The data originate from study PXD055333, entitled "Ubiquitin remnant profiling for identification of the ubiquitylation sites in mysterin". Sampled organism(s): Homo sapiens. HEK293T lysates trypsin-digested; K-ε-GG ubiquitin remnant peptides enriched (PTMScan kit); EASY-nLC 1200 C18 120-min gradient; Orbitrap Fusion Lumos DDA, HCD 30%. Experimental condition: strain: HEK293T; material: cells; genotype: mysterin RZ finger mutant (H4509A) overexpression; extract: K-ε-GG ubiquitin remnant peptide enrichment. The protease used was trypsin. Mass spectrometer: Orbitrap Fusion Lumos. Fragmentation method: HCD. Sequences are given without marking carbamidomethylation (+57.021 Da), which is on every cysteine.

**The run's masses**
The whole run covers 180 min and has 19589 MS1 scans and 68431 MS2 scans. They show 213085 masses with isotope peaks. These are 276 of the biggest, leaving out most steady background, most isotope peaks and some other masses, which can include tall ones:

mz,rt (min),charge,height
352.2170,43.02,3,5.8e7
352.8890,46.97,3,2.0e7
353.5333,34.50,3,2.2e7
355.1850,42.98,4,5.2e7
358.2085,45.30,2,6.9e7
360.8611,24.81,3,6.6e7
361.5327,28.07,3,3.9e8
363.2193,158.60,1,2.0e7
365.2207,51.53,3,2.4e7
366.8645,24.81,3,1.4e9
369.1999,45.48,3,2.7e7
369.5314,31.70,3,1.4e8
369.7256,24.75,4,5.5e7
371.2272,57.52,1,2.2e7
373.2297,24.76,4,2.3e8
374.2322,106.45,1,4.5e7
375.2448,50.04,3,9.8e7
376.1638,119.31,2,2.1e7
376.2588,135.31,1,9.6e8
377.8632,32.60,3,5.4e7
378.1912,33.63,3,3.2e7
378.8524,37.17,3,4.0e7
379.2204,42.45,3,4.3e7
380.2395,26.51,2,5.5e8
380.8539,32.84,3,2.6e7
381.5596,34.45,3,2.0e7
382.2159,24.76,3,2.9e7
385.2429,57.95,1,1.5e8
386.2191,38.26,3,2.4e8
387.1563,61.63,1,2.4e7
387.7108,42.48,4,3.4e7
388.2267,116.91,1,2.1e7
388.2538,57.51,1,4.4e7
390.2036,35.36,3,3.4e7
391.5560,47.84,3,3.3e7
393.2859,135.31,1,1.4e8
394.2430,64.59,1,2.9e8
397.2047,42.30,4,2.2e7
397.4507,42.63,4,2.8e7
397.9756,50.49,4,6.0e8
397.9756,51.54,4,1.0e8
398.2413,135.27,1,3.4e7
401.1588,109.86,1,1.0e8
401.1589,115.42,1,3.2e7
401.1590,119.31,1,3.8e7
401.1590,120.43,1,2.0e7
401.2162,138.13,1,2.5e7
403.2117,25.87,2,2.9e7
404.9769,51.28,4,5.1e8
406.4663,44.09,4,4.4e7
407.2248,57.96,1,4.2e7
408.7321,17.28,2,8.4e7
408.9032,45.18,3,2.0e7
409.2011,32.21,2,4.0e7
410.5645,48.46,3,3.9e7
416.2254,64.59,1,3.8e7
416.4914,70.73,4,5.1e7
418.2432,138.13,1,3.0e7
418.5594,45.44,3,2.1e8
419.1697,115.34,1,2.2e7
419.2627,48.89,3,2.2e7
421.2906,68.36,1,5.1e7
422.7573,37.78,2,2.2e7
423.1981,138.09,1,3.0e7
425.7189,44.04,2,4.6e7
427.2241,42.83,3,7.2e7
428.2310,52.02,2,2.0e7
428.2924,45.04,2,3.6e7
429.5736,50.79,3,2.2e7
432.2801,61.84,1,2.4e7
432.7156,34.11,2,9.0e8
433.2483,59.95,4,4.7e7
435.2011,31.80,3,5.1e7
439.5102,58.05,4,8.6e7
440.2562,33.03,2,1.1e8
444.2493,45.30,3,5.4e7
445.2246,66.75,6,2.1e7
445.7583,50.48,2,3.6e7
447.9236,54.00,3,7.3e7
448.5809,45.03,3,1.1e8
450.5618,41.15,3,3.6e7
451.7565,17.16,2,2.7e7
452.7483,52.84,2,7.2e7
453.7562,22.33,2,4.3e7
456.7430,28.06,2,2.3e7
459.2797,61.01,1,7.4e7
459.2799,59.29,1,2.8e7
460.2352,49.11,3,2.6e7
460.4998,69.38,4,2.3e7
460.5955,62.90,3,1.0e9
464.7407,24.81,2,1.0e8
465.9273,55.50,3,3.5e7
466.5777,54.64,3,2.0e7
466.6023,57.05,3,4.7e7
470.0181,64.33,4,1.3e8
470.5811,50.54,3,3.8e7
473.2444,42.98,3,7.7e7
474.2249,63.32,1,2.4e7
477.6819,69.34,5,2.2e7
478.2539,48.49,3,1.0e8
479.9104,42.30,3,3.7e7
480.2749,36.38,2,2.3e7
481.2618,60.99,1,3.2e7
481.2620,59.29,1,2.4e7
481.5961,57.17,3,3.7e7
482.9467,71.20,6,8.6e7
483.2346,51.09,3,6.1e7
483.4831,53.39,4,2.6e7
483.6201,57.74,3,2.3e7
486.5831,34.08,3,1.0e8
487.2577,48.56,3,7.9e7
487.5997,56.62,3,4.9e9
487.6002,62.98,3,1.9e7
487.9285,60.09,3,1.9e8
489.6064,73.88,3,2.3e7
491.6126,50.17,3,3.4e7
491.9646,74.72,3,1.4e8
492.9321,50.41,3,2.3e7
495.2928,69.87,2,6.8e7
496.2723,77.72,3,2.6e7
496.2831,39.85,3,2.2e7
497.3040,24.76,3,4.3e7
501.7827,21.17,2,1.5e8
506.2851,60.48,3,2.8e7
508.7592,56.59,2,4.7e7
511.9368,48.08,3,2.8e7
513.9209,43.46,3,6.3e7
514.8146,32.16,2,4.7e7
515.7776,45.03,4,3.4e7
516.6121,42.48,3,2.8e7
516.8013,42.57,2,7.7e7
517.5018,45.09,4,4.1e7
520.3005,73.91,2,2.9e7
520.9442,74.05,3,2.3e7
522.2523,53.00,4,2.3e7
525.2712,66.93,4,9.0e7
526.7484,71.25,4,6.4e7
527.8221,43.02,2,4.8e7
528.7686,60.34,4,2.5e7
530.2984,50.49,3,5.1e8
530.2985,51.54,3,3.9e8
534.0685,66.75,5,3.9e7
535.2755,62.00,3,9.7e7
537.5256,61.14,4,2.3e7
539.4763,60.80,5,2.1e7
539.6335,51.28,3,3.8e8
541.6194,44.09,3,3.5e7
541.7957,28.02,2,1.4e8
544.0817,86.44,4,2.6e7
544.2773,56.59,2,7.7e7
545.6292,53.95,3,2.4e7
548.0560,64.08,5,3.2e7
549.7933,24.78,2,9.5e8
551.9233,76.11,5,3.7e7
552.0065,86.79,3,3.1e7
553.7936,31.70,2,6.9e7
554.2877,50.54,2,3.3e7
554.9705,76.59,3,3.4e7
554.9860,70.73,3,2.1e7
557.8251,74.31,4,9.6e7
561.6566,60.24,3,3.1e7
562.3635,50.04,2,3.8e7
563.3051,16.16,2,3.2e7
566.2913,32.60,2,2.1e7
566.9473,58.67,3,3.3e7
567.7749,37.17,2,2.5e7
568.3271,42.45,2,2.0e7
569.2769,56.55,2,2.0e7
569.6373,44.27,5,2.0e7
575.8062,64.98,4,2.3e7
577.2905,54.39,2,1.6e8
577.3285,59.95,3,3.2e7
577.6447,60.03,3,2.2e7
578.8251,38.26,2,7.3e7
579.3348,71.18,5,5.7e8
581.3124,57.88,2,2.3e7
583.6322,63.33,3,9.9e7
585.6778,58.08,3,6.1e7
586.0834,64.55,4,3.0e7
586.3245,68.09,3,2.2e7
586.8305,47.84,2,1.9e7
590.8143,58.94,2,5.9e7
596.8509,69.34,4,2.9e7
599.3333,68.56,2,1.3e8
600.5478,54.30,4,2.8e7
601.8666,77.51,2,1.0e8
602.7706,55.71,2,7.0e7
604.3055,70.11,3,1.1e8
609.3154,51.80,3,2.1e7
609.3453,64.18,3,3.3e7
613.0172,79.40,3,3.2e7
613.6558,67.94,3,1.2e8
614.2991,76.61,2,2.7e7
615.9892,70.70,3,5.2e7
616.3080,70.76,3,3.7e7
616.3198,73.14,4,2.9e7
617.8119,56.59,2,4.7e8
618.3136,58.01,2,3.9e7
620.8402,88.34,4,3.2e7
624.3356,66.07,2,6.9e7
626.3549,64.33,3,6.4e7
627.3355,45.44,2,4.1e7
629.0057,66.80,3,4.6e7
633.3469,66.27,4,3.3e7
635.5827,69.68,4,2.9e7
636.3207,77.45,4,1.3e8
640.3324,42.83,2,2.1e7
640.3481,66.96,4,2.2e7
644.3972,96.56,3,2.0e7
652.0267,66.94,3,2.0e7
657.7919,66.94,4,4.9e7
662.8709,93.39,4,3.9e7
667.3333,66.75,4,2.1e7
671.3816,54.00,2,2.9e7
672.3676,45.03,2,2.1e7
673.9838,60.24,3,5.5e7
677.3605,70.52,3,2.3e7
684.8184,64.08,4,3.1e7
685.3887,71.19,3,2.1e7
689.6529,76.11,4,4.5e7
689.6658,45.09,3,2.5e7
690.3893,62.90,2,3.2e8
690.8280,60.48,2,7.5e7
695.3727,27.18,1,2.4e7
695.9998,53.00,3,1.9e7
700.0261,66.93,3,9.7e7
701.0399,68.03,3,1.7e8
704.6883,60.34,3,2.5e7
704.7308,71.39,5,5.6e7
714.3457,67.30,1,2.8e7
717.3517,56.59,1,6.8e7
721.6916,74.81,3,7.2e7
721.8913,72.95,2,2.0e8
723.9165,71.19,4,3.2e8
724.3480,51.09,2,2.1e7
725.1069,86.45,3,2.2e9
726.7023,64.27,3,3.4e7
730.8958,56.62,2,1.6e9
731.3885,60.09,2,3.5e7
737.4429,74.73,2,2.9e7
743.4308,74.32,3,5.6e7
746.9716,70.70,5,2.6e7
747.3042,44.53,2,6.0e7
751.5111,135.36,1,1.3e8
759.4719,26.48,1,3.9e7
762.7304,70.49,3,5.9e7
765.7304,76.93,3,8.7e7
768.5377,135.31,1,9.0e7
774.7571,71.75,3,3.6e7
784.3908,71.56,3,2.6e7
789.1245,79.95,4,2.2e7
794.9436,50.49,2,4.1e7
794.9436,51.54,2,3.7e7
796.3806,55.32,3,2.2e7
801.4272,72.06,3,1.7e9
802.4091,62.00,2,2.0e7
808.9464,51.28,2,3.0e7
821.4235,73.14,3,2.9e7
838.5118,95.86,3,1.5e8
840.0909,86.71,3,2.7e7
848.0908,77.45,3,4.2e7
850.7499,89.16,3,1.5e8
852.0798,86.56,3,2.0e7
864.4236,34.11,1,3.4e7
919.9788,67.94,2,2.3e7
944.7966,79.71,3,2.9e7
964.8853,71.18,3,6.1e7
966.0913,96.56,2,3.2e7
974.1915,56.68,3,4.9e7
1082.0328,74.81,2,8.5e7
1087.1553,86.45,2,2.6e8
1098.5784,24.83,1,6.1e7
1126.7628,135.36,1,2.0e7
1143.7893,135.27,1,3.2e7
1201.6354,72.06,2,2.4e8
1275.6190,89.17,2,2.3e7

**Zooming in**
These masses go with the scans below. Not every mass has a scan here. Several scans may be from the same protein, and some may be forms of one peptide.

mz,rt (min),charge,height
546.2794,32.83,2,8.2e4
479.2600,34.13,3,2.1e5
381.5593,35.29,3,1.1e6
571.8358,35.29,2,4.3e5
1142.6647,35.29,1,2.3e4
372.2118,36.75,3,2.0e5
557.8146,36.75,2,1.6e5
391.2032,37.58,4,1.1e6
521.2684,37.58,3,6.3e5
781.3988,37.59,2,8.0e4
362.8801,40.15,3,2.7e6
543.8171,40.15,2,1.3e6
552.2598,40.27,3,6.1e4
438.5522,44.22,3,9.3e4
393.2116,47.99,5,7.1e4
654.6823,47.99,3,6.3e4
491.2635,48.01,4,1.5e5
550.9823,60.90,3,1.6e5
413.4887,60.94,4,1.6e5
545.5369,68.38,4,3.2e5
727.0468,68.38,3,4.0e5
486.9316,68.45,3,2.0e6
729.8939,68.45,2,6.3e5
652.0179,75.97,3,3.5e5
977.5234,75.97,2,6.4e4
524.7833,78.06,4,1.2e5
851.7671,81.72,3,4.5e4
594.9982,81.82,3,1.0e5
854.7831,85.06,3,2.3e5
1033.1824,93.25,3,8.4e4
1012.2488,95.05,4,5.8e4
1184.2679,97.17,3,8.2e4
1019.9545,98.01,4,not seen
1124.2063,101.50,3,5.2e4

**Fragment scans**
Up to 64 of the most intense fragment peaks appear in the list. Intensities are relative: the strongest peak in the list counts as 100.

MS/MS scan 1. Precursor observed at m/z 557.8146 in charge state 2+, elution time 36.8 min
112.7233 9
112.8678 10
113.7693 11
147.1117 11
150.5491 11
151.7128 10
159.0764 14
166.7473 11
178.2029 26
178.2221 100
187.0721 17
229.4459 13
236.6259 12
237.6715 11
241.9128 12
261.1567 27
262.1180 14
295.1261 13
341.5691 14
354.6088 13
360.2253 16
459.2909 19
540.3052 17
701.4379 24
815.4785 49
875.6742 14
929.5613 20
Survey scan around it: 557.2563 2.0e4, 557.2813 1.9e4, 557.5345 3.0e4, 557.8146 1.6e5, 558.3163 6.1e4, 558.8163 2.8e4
Annotation: 147.1117 -> y1 | 261.1567 -> y2 | 360.2253 -> y3 | 459.2909 -> y4 | 701.4379 -> y5 | 815.4785 -> y6 | 187.0721 -> b2 | 159.0764 -> a2
First choice: GEINK(+114.04)VVNK, confident, 99%
Source protein: RuvB-like 1 (RUVBL1, Q9Y265)

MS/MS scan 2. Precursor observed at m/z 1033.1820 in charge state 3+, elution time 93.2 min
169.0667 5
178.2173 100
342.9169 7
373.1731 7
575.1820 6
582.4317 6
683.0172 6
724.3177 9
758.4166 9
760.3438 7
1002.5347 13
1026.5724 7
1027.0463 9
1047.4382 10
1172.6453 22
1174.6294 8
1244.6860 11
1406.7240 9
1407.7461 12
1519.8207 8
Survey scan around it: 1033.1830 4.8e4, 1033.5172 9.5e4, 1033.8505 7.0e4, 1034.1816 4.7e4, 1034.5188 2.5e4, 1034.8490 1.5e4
Annotation: 758.4166 -> y6 | 1002.5347 -> y8 | 1172.6453 -> y10 | 1406.7240 -> y12 | 1519.8207 -> y13 | 373.1731 -> b4 | 760.3438 -> b7 | 1047.4382 -> b10
First choice: TVDGMQQEGTPYTGILYAGIMLTK(+114.04)NGPK, fairly confident, 85% / anything else, doubtful, 15%
Source protein: Trifunctional purine biosynthetic protein adenosine-3 (GART, P22102)

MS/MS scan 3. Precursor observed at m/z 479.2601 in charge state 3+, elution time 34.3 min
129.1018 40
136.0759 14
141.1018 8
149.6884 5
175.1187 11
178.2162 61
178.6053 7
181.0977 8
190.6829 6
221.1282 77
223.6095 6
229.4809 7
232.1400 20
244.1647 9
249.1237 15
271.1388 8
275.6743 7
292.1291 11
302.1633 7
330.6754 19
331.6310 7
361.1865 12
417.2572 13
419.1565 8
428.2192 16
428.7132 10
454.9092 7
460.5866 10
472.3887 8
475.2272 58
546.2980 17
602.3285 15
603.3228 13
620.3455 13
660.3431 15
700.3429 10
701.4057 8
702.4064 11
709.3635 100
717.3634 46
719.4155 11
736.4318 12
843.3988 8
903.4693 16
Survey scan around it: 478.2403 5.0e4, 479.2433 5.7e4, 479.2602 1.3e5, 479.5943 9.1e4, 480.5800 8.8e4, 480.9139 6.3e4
Annotation: 175.1187 -> y1 | 232.1400 -> y2 | 361.1865 -> y3 | 181.0977 -> y3^2+ | 475.2272 -> y4 | 717.3634 -> y5 | 903.4693 -> y7 | 620.3455 -> b5 | 719.4155 -> b6 | 700.3429 -> y5-NH3 | 602.3285 -> b5-H2O | 603.3228 -> b5-NH3 | 302.1633 -> b5-NH3^2+ | 701.4057 -> b6-H2O | 136.0759 -> Imm-Y
First choice: KIYQSVK(+114.04)NEGR, confident, 99%
Source protein: Helicase-like transcription factor (HLTF, Q14527)

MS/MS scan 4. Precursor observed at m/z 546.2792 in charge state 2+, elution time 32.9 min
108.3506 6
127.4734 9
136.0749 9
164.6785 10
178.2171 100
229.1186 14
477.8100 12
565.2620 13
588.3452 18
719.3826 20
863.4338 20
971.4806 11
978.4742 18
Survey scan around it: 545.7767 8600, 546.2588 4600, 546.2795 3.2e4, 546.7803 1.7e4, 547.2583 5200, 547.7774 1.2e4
Annotation: 588.3452 -> y4 | 719.3826 -> y5 | 863.4338 -> y7 | 978.4742 -> y8 | 229.1186 -> b2
First choice: LDGSMAQK(+114.04)K, fairly confident, 85% / LDGSMAQKK(+114.04), doubtful, 15%
Source protein: Helicase-like transcription factor (HLTF, Q14527)

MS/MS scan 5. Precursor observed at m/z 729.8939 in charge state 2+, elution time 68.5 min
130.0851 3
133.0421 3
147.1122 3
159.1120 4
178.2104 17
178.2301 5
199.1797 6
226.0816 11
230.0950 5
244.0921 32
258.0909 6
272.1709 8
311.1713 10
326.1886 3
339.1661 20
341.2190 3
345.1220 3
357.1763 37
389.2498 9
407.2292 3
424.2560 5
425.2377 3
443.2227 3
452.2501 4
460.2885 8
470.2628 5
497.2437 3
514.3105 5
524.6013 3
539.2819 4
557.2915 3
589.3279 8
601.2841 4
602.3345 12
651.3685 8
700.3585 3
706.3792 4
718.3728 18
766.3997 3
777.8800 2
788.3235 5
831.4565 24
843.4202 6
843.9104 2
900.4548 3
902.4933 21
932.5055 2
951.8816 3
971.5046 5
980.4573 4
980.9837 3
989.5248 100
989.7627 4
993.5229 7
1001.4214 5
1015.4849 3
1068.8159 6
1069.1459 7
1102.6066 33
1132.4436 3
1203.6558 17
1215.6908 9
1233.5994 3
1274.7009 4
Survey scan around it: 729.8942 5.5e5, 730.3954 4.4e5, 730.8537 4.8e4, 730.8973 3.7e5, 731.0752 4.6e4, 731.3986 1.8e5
Annotation: 147.1122 -> y1 | 389.2498 -> y2 | 460.2885 -> y3 | 589.3279 -> y4 | 718.3728 -> y5 | 831.4565 -> y6 | 902.4933 -> y7 | 989.5248 -> y8 | 1102.6066 -> y9 | 1215.6908 -> y10 | 244.0921 -> b2 | 357.1763 -> b3 | 470.2628 -> b4 | 557.2915 -> b5 | 130.0851 -> y1-NH3 | 700.3585 -> y5-H2O | 407.2292 -> y6-H2O^2+ | 971.5046 -> y8-H2O | 226.0816 -> b2-H2O | 339.1661 -> b3-H2O | 452.2501 -> b4-H2O | 539.2819 -> b5-H2O | 341.2190 -> internal-NLI | 443.2227 -> internal-EAK(+114.04)
First choice: ENLISALEEAK(+114.04)K, confident, 99%
Source protein: Trifunctional purine biosynthetic protein adenosine-3 (GART, P22102)

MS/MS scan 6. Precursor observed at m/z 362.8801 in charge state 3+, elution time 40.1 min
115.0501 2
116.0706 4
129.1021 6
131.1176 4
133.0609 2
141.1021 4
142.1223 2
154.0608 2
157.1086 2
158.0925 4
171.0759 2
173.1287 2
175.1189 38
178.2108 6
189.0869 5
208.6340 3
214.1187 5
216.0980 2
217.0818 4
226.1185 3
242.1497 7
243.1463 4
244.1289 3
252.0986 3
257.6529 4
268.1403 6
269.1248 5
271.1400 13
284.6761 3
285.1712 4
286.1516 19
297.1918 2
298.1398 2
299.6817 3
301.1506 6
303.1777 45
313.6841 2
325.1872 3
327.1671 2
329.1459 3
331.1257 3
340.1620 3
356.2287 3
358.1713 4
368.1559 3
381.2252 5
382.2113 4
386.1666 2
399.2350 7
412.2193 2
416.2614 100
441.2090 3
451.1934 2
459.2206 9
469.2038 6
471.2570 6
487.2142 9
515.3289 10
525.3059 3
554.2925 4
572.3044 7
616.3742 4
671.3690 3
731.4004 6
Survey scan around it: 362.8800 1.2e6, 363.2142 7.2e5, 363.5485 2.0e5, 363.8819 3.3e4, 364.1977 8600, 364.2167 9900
Annotation: 175.1189 -> y1 | 303.1777 -> y2 | 416.2614 -> y3 | 208.6340 -> y3^2+ | 515.3289 -> y4 | 616.3742 -> y5 | 731.4004 -> y6 | 325.1872 -> y7^3+ | 356.2287 -> b2 | 471.2570 -> b3 | 572.3044 -> b4 | 671.3690 -> b5 | 157.1086 -> y1-H2O | 158.0925 -> y1-NH3 | 286.1516 -> y2-NH3 | 399.2350 -> y3-NH3 | 299.6817 -> y5-H2O^2+ | 554.2925 -> b4-H2O | 189.0869 -> internal-DT-CO | 217.0818 -> internal-DT | 242.1497 -> internal-LQ | 358.1713 -> internal-K(+114.04)D | 441.2090 -> internal-K(+114.04)DT-H2O | 459.2206 -> internal-K(+114.04)DT
First choice: IK(+114.04)DTVLQR, confident, 98%
Source protein: Trifunctional purine biosynthetic protein adenosine-3 (GART, P22102)

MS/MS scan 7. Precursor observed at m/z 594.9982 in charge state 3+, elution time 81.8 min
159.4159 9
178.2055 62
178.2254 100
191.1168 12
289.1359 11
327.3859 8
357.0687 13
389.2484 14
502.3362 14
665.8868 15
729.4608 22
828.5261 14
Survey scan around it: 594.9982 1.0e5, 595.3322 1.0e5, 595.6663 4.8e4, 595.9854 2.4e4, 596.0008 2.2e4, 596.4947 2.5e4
Annotation: 389.2484 -> y2 | 502.3362 -> y3 | 729.4608 -> y5 | 828.5261 -> y6 | 665.8868 -> y10^2+ | 191.1168 -> a2
First choice: FASFPEYLVVQIK(+114.04)K, fairly confident, 85% / anything else, doubtful, 15%
Source protein: Ubiquitin carboxyl-terminal hydrolase 13 (USP13, Q92995)

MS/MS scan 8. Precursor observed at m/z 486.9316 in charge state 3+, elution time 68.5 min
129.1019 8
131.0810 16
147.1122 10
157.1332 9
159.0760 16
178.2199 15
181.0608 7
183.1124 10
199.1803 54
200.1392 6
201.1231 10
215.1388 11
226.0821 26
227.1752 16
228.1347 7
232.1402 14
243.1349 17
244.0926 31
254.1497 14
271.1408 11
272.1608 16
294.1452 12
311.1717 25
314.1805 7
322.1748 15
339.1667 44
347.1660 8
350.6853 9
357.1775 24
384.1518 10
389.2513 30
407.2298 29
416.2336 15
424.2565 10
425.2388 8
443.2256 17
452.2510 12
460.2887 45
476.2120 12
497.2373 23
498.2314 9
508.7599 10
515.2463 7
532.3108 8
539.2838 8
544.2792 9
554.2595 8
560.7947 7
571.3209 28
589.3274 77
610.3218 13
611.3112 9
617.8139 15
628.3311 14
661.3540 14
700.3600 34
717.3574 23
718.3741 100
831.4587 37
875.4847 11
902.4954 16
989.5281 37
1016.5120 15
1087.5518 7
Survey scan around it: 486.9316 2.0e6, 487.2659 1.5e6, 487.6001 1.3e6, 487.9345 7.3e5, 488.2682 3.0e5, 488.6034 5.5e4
The same neutral mass as scan 5, at another charge and at about the same time. The peaks in common include scan 5's y1, y2, y3, y4, y5, y6, y7 and y8.
Annotation: 147.1122 -> y1 | 389.2513 -> y2 | 460.2887 -> y3 | 589.3274 -> y4 | 718.3741 -> y5 | 831.4587 -> y6 | 416.2336 -> y6^2+ | 902.4954 -> y7 | 989.5281 -> y8 | 244.0926 -> b2 | 357.1775 -> b3 | 628.3311 -> b6 | 129.1019 -> y1-H2O | 571.3209 -> y4-H2O | 700.3600 -> y5-H2O | 350.6853 -> y5-H2O^2+ | 407.2298 -> y6-H2O^2+ | 226.0821 -> b2-H2O | 339.1667 -> b3-H2O | 452.2510 -> b4-H2O | 539.2838 -> b5-H2O | 610.3218 -> b6-H2O | 131.0810 -> internal-SA-CO | 159.0760 -> internal-SA | 183.1124 -> internal-IS-H2O | 199.1803 -> internal-LI-CO | 200.1392 -> internal-NL-CO | 201.1231 -> internal-IS | 215.1388 -> internal-LE-CO | 227.1752 -> internal-LI | 228.1347 -> internal-NL | 243.1349 -> internal-LE | 254.1497 -> internal-ISA-H2O | 272.1608 -> internal-ISA | 314.1805 -> internal-AK(+114.04) | 443.2256 -> internal-EAK(+114.04)
First choice: ENLISALEEAK(+114.04)K, confident, 98%
Source protein: Trifunctional purine biosynthetic protein adenosine-3 (GART, P22102)

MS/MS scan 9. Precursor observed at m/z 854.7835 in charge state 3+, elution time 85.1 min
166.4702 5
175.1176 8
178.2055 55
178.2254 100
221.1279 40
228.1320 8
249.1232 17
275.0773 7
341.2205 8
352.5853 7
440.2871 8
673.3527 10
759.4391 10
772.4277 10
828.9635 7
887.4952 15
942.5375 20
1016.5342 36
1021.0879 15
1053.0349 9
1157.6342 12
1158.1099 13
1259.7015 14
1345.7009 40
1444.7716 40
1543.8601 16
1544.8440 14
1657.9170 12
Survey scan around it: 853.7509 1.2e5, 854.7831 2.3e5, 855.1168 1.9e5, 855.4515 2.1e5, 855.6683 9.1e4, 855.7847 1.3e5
Annotation: 175.1176 -> y1 | 759.4391 -> y6 | 887.4952 -> y7 | 1016.5342 -> y8 | 1345.7009 -> y10 | 673.3527 -> y10^2+ | 1444.7716 -> y11 | 1543.8601 -> y12 | 772.4277 -> y12^2+ | 828.9635 -> y13^2+ | 942.5375 -> y16^2+ | 1157.6342 -> y20^2+ | 249.1232 -> b2 | 221.1279 -> a2 | 228.1320 -> internal-VGA | 341.2205 -> internal-GAVL
First choice: TFNCGVGAVLVVSK(+114.04)EQTEQILR, fairly confident, 90%
Source protein: Trifunctional purine biosynthetic protein adenosine-3 (GART, P22102)

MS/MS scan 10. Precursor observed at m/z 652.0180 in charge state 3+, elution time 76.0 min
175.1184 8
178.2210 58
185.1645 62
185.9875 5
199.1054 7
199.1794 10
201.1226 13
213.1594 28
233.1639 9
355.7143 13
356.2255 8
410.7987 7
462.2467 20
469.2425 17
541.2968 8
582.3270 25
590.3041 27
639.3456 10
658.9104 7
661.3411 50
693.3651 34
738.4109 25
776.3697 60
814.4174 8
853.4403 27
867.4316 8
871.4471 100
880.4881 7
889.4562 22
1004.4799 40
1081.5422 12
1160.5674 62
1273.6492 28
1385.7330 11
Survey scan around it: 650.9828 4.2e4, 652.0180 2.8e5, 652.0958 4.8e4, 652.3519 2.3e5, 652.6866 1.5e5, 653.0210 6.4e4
Annotation: 175.1184 -> y1 | 462.2467 -> y3 | 590.3041 -> y4 | 661.3411 -> y5 | 776.3697 -> y6 | 889.4562 -> y7 | 1004.4799 -> y8 | 1160.5674 -> y10 | 1273.6492 -> y11 | 871.4471 -> y14^2+ | 213.1594 -> b2 | 185.1645 -> a2 | 469.2425 -> internal-PEK(+114.04) | 582.3270 -> internal-LPEK(+114.04) | 639.3456 -> internal-PEK(+114.04)LG | 738.4109 -> internal-PEK(+114.04)LGV
First choice: VLPEK(+114.04)LGVDLDAQTWR, confident, 99%
Source protein: Trifunctional purine biosynthetic protein adenosine-3 (GART, P22102)

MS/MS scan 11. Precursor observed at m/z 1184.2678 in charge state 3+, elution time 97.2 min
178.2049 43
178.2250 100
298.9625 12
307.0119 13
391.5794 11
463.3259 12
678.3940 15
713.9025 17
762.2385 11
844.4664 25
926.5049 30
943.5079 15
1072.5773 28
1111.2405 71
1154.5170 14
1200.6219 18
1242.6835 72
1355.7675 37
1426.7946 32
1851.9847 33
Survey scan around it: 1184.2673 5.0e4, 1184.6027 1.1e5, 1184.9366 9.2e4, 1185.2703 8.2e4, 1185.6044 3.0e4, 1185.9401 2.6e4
Annotation: 844.4664 -> y8 | 1072.5773 -> y10 | 1242.6835 -> y12 | 1355.7675 -> y13 | 678.3940 -> y13^2+ | 1426.7946 -> y14 | 713.9025 -> y14^2+ | 1851.9847 -> y18 | 926.5049 -> y18^2+
First choice: GYPGDYTK(+114.04)GVEITGFPEAQALGLEVFHAGTALK, tentative, 60% / anything else, tentative, 40%
Source protein: Trifunctional purine biosynthetic protein adenosine-3 (GART, P22102), if the peptide is right

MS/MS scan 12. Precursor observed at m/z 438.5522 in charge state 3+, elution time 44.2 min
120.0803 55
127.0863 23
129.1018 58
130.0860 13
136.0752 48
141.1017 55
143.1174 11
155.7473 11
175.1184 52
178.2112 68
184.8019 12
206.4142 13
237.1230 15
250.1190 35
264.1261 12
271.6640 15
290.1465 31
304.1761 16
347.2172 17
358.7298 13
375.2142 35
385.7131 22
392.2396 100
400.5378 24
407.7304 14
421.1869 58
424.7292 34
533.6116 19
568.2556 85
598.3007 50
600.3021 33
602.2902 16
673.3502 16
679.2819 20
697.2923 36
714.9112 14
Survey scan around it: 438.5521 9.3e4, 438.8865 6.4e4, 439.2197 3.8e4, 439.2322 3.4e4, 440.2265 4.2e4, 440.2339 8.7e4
Annotation: 175.1184 -> y1 | 290.1465 -> y2 | 421.1869 -> y3 | 568.2556 -> y4 | 697.2923 -> y5 | 304.1761 -> b2 | 375.2142 -> b3 | 679.2819 -> y5-H2O | 347.2172 -> a3 | 120.0803 -> Imm-F
First choice: RFAK(+114.04)EFMDR, confident, 99%
Source protein: Trifunctional purine biosynthetic protein adenosine-3 (GART, P22102)

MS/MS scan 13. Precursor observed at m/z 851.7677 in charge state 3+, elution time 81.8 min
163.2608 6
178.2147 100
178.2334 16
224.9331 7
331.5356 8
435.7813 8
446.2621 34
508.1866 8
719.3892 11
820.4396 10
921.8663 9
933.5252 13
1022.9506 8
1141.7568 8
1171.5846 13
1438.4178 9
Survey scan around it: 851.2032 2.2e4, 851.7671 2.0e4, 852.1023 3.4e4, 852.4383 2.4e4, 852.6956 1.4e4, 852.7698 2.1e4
Annotation: 446.2621 -> y4 | 719.3892 -> y7 | 820.4396 -> y8 | 933.5252 -> y9 | 1171.5846 -> b11
First choice: AGSSK(+114.04)VIEDVAFACALTSSVPTTK, tentative, 60% / anything else, tentative, 40%
Source protein: Helicase-like transcription factor (HLTF, Q14527), if the peptide is right

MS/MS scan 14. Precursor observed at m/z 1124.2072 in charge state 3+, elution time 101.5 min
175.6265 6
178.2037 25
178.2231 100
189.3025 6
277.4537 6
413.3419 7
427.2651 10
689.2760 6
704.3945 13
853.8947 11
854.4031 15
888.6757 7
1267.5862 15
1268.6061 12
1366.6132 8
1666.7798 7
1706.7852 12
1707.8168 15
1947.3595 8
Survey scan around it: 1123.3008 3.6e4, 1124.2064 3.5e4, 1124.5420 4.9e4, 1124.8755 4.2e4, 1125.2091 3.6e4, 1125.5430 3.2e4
Annotation: 704.3945 -> y7 | 1267.5862 -> y11 | 1706.7852 -> y15 | 853.8947 -> y15^2+ | 427.2651 -> b3 | 854.4031 -> y15^2+ M+1
First choice: AK(+114.04)IPFSACLQAFSEPENVDDFWSSALQAK, tentative, 60% / anything else, tentative, 40%
Source protein: Ubiquitin carboxyl-terminal hydrolase 13 (USP13, Q92995), if the peptide is right

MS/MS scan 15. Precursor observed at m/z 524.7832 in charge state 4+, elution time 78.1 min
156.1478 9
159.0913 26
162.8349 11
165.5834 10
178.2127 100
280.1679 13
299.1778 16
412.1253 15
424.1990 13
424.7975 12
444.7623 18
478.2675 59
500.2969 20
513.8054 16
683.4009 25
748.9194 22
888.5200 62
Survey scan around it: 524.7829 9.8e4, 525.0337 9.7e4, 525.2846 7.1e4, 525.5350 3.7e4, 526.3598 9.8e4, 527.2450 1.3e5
Annotation: 478.2675 -> y4 | 888.5200 -> y8 | 444.7623 -> y8^2+ | 683.4009 -> y12^2+ | 748.9194 -> y13^2+ | 159.0913 -> Imm-W
First choice: WNGK(+114.04)MLNIHPSLLPSFK, fairly confident, 90%
Source protein: Trifunctional purine biosynthetic protein adenosine-3 (GART, P22102)

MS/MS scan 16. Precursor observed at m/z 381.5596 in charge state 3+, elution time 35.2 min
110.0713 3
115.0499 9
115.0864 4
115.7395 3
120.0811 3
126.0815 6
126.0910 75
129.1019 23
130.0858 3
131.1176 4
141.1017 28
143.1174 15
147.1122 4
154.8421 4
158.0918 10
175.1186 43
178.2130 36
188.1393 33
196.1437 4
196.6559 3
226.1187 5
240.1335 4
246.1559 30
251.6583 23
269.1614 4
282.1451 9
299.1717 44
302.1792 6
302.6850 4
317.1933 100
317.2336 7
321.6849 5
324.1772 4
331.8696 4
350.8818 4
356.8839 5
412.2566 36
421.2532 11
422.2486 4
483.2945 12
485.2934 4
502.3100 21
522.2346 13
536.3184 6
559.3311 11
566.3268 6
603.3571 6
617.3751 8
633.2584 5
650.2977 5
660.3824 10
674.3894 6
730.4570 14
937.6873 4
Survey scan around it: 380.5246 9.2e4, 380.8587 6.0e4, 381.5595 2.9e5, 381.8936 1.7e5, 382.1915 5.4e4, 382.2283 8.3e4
Annotation: 175.1186 -> y1 | 603.3571 -> y4 | 302.1792 -> y4^2+ | 536.3184 -> y8^2+ | 299.1717 -> b3 | 412.2566 -> b4 | 158.0918 -> y1-NH3 | 282.1451 -> b3-NH3
First choice: ALNLQK(+114.04)VSR, fairly confident, 95%
Source protein: E1A-binding protein p400 (EP400, Q96L91)

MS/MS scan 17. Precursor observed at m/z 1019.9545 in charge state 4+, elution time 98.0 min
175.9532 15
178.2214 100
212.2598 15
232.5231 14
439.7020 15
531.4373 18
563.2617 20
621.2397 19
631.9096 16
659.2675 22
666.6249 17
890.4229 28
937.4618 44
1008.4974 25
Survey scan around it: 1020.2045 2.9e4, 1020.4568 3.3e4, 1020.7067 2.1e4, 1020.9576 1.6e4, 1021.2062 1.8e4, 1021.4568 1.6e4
Annotation: 563.2617 -> y5 | 937.4618 -> y9 | 1008.4974 -> y10 | 890.4229 -> y17^2+ | 659.2675 -> internal-PPGEYD
First choice: ACGK(+114.04)AGCALLGGETAEMPDMYPPGEYDLAGFAVGAMER, tentative, 60% / anything else, tentative, 40%
Source protein: Trifunctional purine biosynthetic protein adenosine-3 (GART, P22102), if the peptide is right

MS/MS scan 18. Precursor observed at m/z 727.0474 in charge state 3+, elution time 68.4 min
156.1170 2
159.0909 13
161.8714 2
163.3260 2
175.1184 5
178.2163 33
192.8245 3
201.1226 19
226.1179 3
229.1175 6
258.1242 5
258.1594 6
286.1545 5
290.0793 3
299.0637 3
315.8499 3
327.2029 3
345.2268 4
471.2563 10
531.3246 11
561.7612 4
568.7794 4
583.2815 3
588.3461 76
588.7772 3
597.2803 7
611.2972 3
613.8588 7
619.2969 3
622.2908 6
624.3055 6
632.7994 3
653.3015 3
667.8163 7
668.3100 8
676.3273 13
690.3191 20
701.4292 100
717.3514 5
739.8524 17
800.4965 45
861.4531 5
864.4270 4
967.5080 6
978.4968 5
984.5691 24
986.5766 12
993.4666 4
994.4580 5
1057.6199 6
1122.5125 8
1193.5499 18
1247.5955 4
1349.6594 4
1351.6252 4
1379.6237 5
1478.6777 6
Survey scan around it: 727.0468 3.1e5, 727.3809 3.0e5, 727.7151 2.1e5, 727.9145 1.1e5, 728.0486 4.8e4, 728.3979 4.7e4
Annotation: 175.1184 -> y1 | 345.2268 -> y3 | 531.3246 -> y5 | 588.3461 -> y6 | 701.4292 -> y7 | 800.4965 -> y8 | 986.5766 -> y9 | 1057.6199 -> y10 | 229.1175 -> b2 | 622.2908 -> b5 | 864.4270 -> b6 | 993.4666 -> b7 | 1122.5125 -> b8 | 561.7612 -> b8^2+ | 1193.5499 -> b9 | 597.2803 -> b9^2+ | 1379.6237 -> b10 | 690.3191 -> b10^2+ | 739.8524 -> b11^2+ | 201.1226 -> a2 | 258.1242 -> internal-AW | 258.1594 -> internal-WV-CO | 286.1545 -> internal-WV | 159.0909 -> Imm-W
First choice: DIQQHK(+114.04)EEAWVIGSVVAR, confident, 99%
Source protein: Trifunctional purine biosynthetic protein adenosine-3 (GART, P22102)

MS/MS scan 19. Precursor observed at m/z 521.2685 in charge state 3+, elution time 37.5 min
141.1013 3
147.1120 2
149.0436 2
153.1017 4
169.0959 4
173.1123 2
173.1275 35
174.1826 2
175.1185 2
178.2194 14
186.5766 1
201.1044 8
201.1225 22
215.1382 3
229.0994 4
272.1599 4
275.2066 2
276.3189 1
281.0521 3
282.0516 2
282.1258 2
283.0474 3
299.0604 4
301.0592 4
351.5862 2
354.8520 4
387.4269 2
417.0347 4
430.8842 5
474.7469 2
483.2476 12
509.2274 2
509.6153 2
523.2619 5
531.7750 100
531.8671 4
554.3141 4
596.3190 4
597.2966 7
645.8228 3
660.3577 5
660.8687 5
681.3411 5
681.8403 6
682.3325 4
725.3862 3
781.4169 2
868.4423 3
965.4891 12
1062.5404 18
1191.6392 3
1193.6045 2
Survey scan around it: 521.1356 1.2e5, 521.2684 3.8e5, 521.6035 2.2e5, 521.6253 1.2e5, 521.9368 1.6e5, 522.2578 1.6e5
Annotation: 175.1185 -> y1 | 554.3141 -> y3 | 868.4423 -> y6 | 965.4891 -> y7 | 483.2476 -> y7^2+ | 1062.5404 -> y8 | 531.7750 -> y8^2+ | 645.8228 -> y10^2+ | 430.8842 -> y10^3+ | 681.3411 -> y11^2+ | 201.1225 -> b2 | 272.1599 -> b3 | 523.2619 -> y8-NH3^2+ | 173.1275 -> a2 | 141.1013 -> internal-AP-CO | 169.0959 -> internal-AP | 201.1044 -> internal-PM-CO | 229.0994 -> internal-PM | 681.8403 -> y11^2+ M+1
First choice: TVAPMPPAQDHK(+114.04)R, confident, 99%
Source protein: Trifunctional purine biosynthetic protein adenosine-3 (GART, P22102)

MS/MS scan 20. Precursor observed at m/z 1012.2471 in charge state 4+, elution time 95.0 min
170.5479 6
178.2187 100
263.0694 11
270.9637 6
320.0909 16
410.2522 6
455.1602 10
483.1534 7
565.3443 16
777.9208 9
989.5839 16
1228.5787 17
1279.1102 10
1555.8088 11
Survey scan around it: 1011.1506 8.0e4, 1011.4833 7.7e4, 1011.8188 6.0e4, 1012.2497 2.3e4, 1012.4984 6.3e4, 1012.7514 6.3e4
Annotation: 565.3443 -> y5 | 989.5839 -> y9 | 1228.5787 -> y22^2+ | 1279.1102 -> y23^2+ | 263.0694 -> b2 | 320.0909 -> b3 | 483.1534 -> b4 | 455.1602 -> a4
First choice: DM(+15.99)GYPLAVK(+114.04)LGTITPDGADVYSFQEEEPVLDPHLAK, tentative, 60% / anything else, tentative, 40%
Source protein: Ubiquitin carboxyl-terminal hydrolase 13 (USP13, Q92995), if the peptide is right

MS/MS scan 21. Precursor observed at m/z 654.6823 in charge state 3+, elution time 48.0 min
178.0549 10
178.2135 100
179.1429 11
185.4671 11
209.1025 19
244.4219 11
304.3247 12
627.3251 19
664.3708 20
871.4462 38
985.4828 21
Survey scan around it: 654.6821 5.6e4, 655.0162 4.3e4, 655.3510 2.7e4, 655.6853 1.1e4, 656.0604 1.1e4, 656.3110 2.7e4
Annotation: 627.3251 -> y7 | 871.4462 -> y9 | 985.4828 -> y10 | 209.1025 -> b2 | 664.3708 -> b7
First choice: AHLGTALK(+114.04)ANPFGGASHAK, fairly confident, 90%
Source protein: Small ribosomal subunit protein uS12 (RPS23, P62266)

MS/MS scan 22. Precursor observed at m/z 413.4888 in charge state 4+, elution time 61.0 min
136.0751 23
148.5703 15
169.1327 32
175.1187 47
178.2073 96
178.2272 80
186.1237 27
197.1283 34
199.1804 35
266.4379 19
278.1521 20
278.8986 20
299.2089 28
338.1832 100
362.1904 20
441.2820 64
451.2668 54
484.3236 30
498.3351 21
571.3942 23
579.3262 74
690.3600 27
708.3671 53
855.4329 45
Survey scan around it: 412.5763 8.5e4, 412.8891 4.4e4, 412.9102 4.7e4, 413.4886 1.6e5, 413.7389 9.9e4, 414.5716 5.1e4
Annotation: 175.1187 -> y1 | 338.1832 -> y2 | 451.2668 -> y3 | 579.3262 -> y5 | 708.3671 -> y6 | 855.4329 -> y7 | 186.1237 -> b2 | 299.2089 -> b3 | 441.2820 -> b5 | 690.3600 -> y6-H2O | 136.0751 -> Imm-Y
First choice: KGLAAIK(+114.04)FEGAIYR, confident, 98%
Source protein: Trifunctional purine biosynthetic protein adenosine-3 (GART, P22102)

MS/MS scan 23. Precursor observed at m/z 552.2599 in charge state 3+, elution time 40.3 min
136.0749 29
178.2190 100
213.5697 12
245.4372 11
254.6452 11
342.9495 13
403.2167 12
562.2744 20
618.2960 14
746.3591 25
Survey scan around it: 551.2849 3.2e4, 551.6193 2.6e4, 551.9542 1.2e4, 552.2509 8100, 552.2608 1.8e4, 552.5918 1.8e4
Annotation: 618.2960 -> y7 | 746.3591 -> y9
First choice: (+42.01)-AERGGAGGGPGGAGGGSGQR, tentative, 60% / anything else, tentative, 40%
Source protein: Phosphofurin acidic cluster sorting protein 1 (PACS1, Q6VY07), if the peptide is right

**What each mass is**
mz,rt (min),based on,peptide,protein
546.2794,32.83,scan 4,LDGSMAQK(+114.04)K (site uncertain),HLTF
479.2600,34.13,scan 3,KIYQSVK(+114.04)NEGR,HLTF
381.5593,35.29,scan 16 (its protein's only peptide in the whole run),ALNLQK(+114.04)VSR,EP400 (rests on one peptide)
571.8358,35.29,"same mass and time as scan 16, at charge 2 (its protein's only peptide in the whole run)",ALNLQK(+114.04)VSR,EP400 (rests on one peptide)
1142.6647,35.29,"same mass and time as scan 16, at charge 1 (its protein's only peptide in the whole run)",ALNLQK(+114.04)VSR,EP400 (rests on one peptide)
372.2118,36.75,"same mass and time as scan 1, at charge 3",GEINK(+114.04)VVNK,RUVBL1
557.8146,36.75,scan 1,GEINK(+114.04)VVNK,RUVBL1
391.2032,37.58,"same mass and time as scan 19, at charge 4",TVAPMPPAQDHK(+114.04)R,GART
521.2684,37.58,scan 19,TVAPMPPAQDHK(+114.04)R,GART
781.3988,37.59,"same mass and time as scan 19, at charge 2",TVAPMPPAQDHK(+114.04)R,GART
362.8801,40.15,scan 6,IK(+114.04)DTVLQR,GART
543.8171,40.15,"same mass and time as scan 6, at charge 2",IK(+114.04)DTVLQR,GART
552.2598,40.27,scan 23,(+42.01)-AERGGAGGGPGGAGGGSGQR (uncertain),"PACS1, if the peptide is right"
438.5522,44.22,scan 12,RFAK(+114.04)EFMDR,GART
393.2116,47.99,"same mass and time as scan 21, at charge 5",AHLGTALK(+114.04)ANPFGGASHAK,RPS23
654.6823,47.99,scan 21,AHLGTALK(+114.04)ANPFGGASHAK,RPS23
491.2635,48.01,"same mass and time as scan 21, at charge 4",AHLGTALK(+114.04)ANPFGGASHAK,RPS23
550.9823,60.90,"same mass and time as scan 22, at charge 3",KGLAAIK(+114.04)FEGAIYR,GART
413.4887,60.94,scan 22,KGLAAIK(+114.04)FEGAIYR,GART
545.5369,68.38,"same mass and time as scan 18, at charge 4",DIQQHK(+114.04)EEAWVIGSVVAR,GART
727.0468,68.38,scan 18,DIQQHK(+114.04)EEAWVIGSVVAR,GART
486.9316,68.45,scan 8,ENLISALEEAK(+114.04)K,GART
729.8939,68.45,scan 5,ENLISALEEAK(+114.04)K,GART
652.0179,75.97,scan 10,VLPEK(+114.04)LGVDLDAQTWR,GART
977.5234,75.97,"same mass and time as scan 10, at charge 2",VLPEK(+114.04)LGVDLDAQTWR,GART
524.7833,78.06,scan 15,WNGK(+114.04)MLNIHPSLLPSFK,GART
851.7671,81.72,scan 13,AGSSK(+114.04)VIEDVAFACALTSSVPTTK (uncertain),"HLTF, if the peptide is right"
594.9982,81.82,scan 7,FASFPEYLVVQIK(+114.04)K,USP13
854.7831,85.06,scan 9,TFNCGVGAVLVVSK(+114.04)EQTEQILR,GART
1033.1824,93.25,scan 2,TVDGMQQEGTPYTGILYAGIMLTK(+114.04)NGPK,GART
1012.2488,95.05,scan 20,DM(+15.99)GYPLAVK(+114.04)LGTITPDGADVYSFQEEEPVLDPHLAK (uncertain),"USP13, if the peptide is right"
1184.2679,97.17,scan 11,GYPGDYTK(+114.04)GVEITGFPEAQALGLEVFHAGTALK (uncertain),"GART, if the peptide is right"
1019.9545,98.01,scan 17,ACGK(+114.04)AGCALLGGETAEMPDMYPPGEYDLAGFAVGAMER (uncertain),"GART, if the peptide is right"
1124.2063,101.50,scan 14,AK(+114.04)IPFSACLQAFSEPENVDDFWSSALQAK (uncertain),"USP13, if the peptide is right"

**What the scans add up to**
- Scans 2, 5, 6, 8, 9, 10, 12, 15, 18, 19 and 22: 10 peptides of Trifunctional purine biosynthetic protein adenosine-3 (GART, P22102). These scans cover residues 108-116, 208-220, 250-285, 394-418, 693-708, 730-769 and 907-923 of its 1010 residues. Scans 11 and 17 may belong here too.
- Scans 3 and 4: 2 peptides of Helicase-like transcription factor (HLTF, Q14527). These scans cover residues 676-686 and 881-889 of its 1009 residues. Scan 13 may belong here too.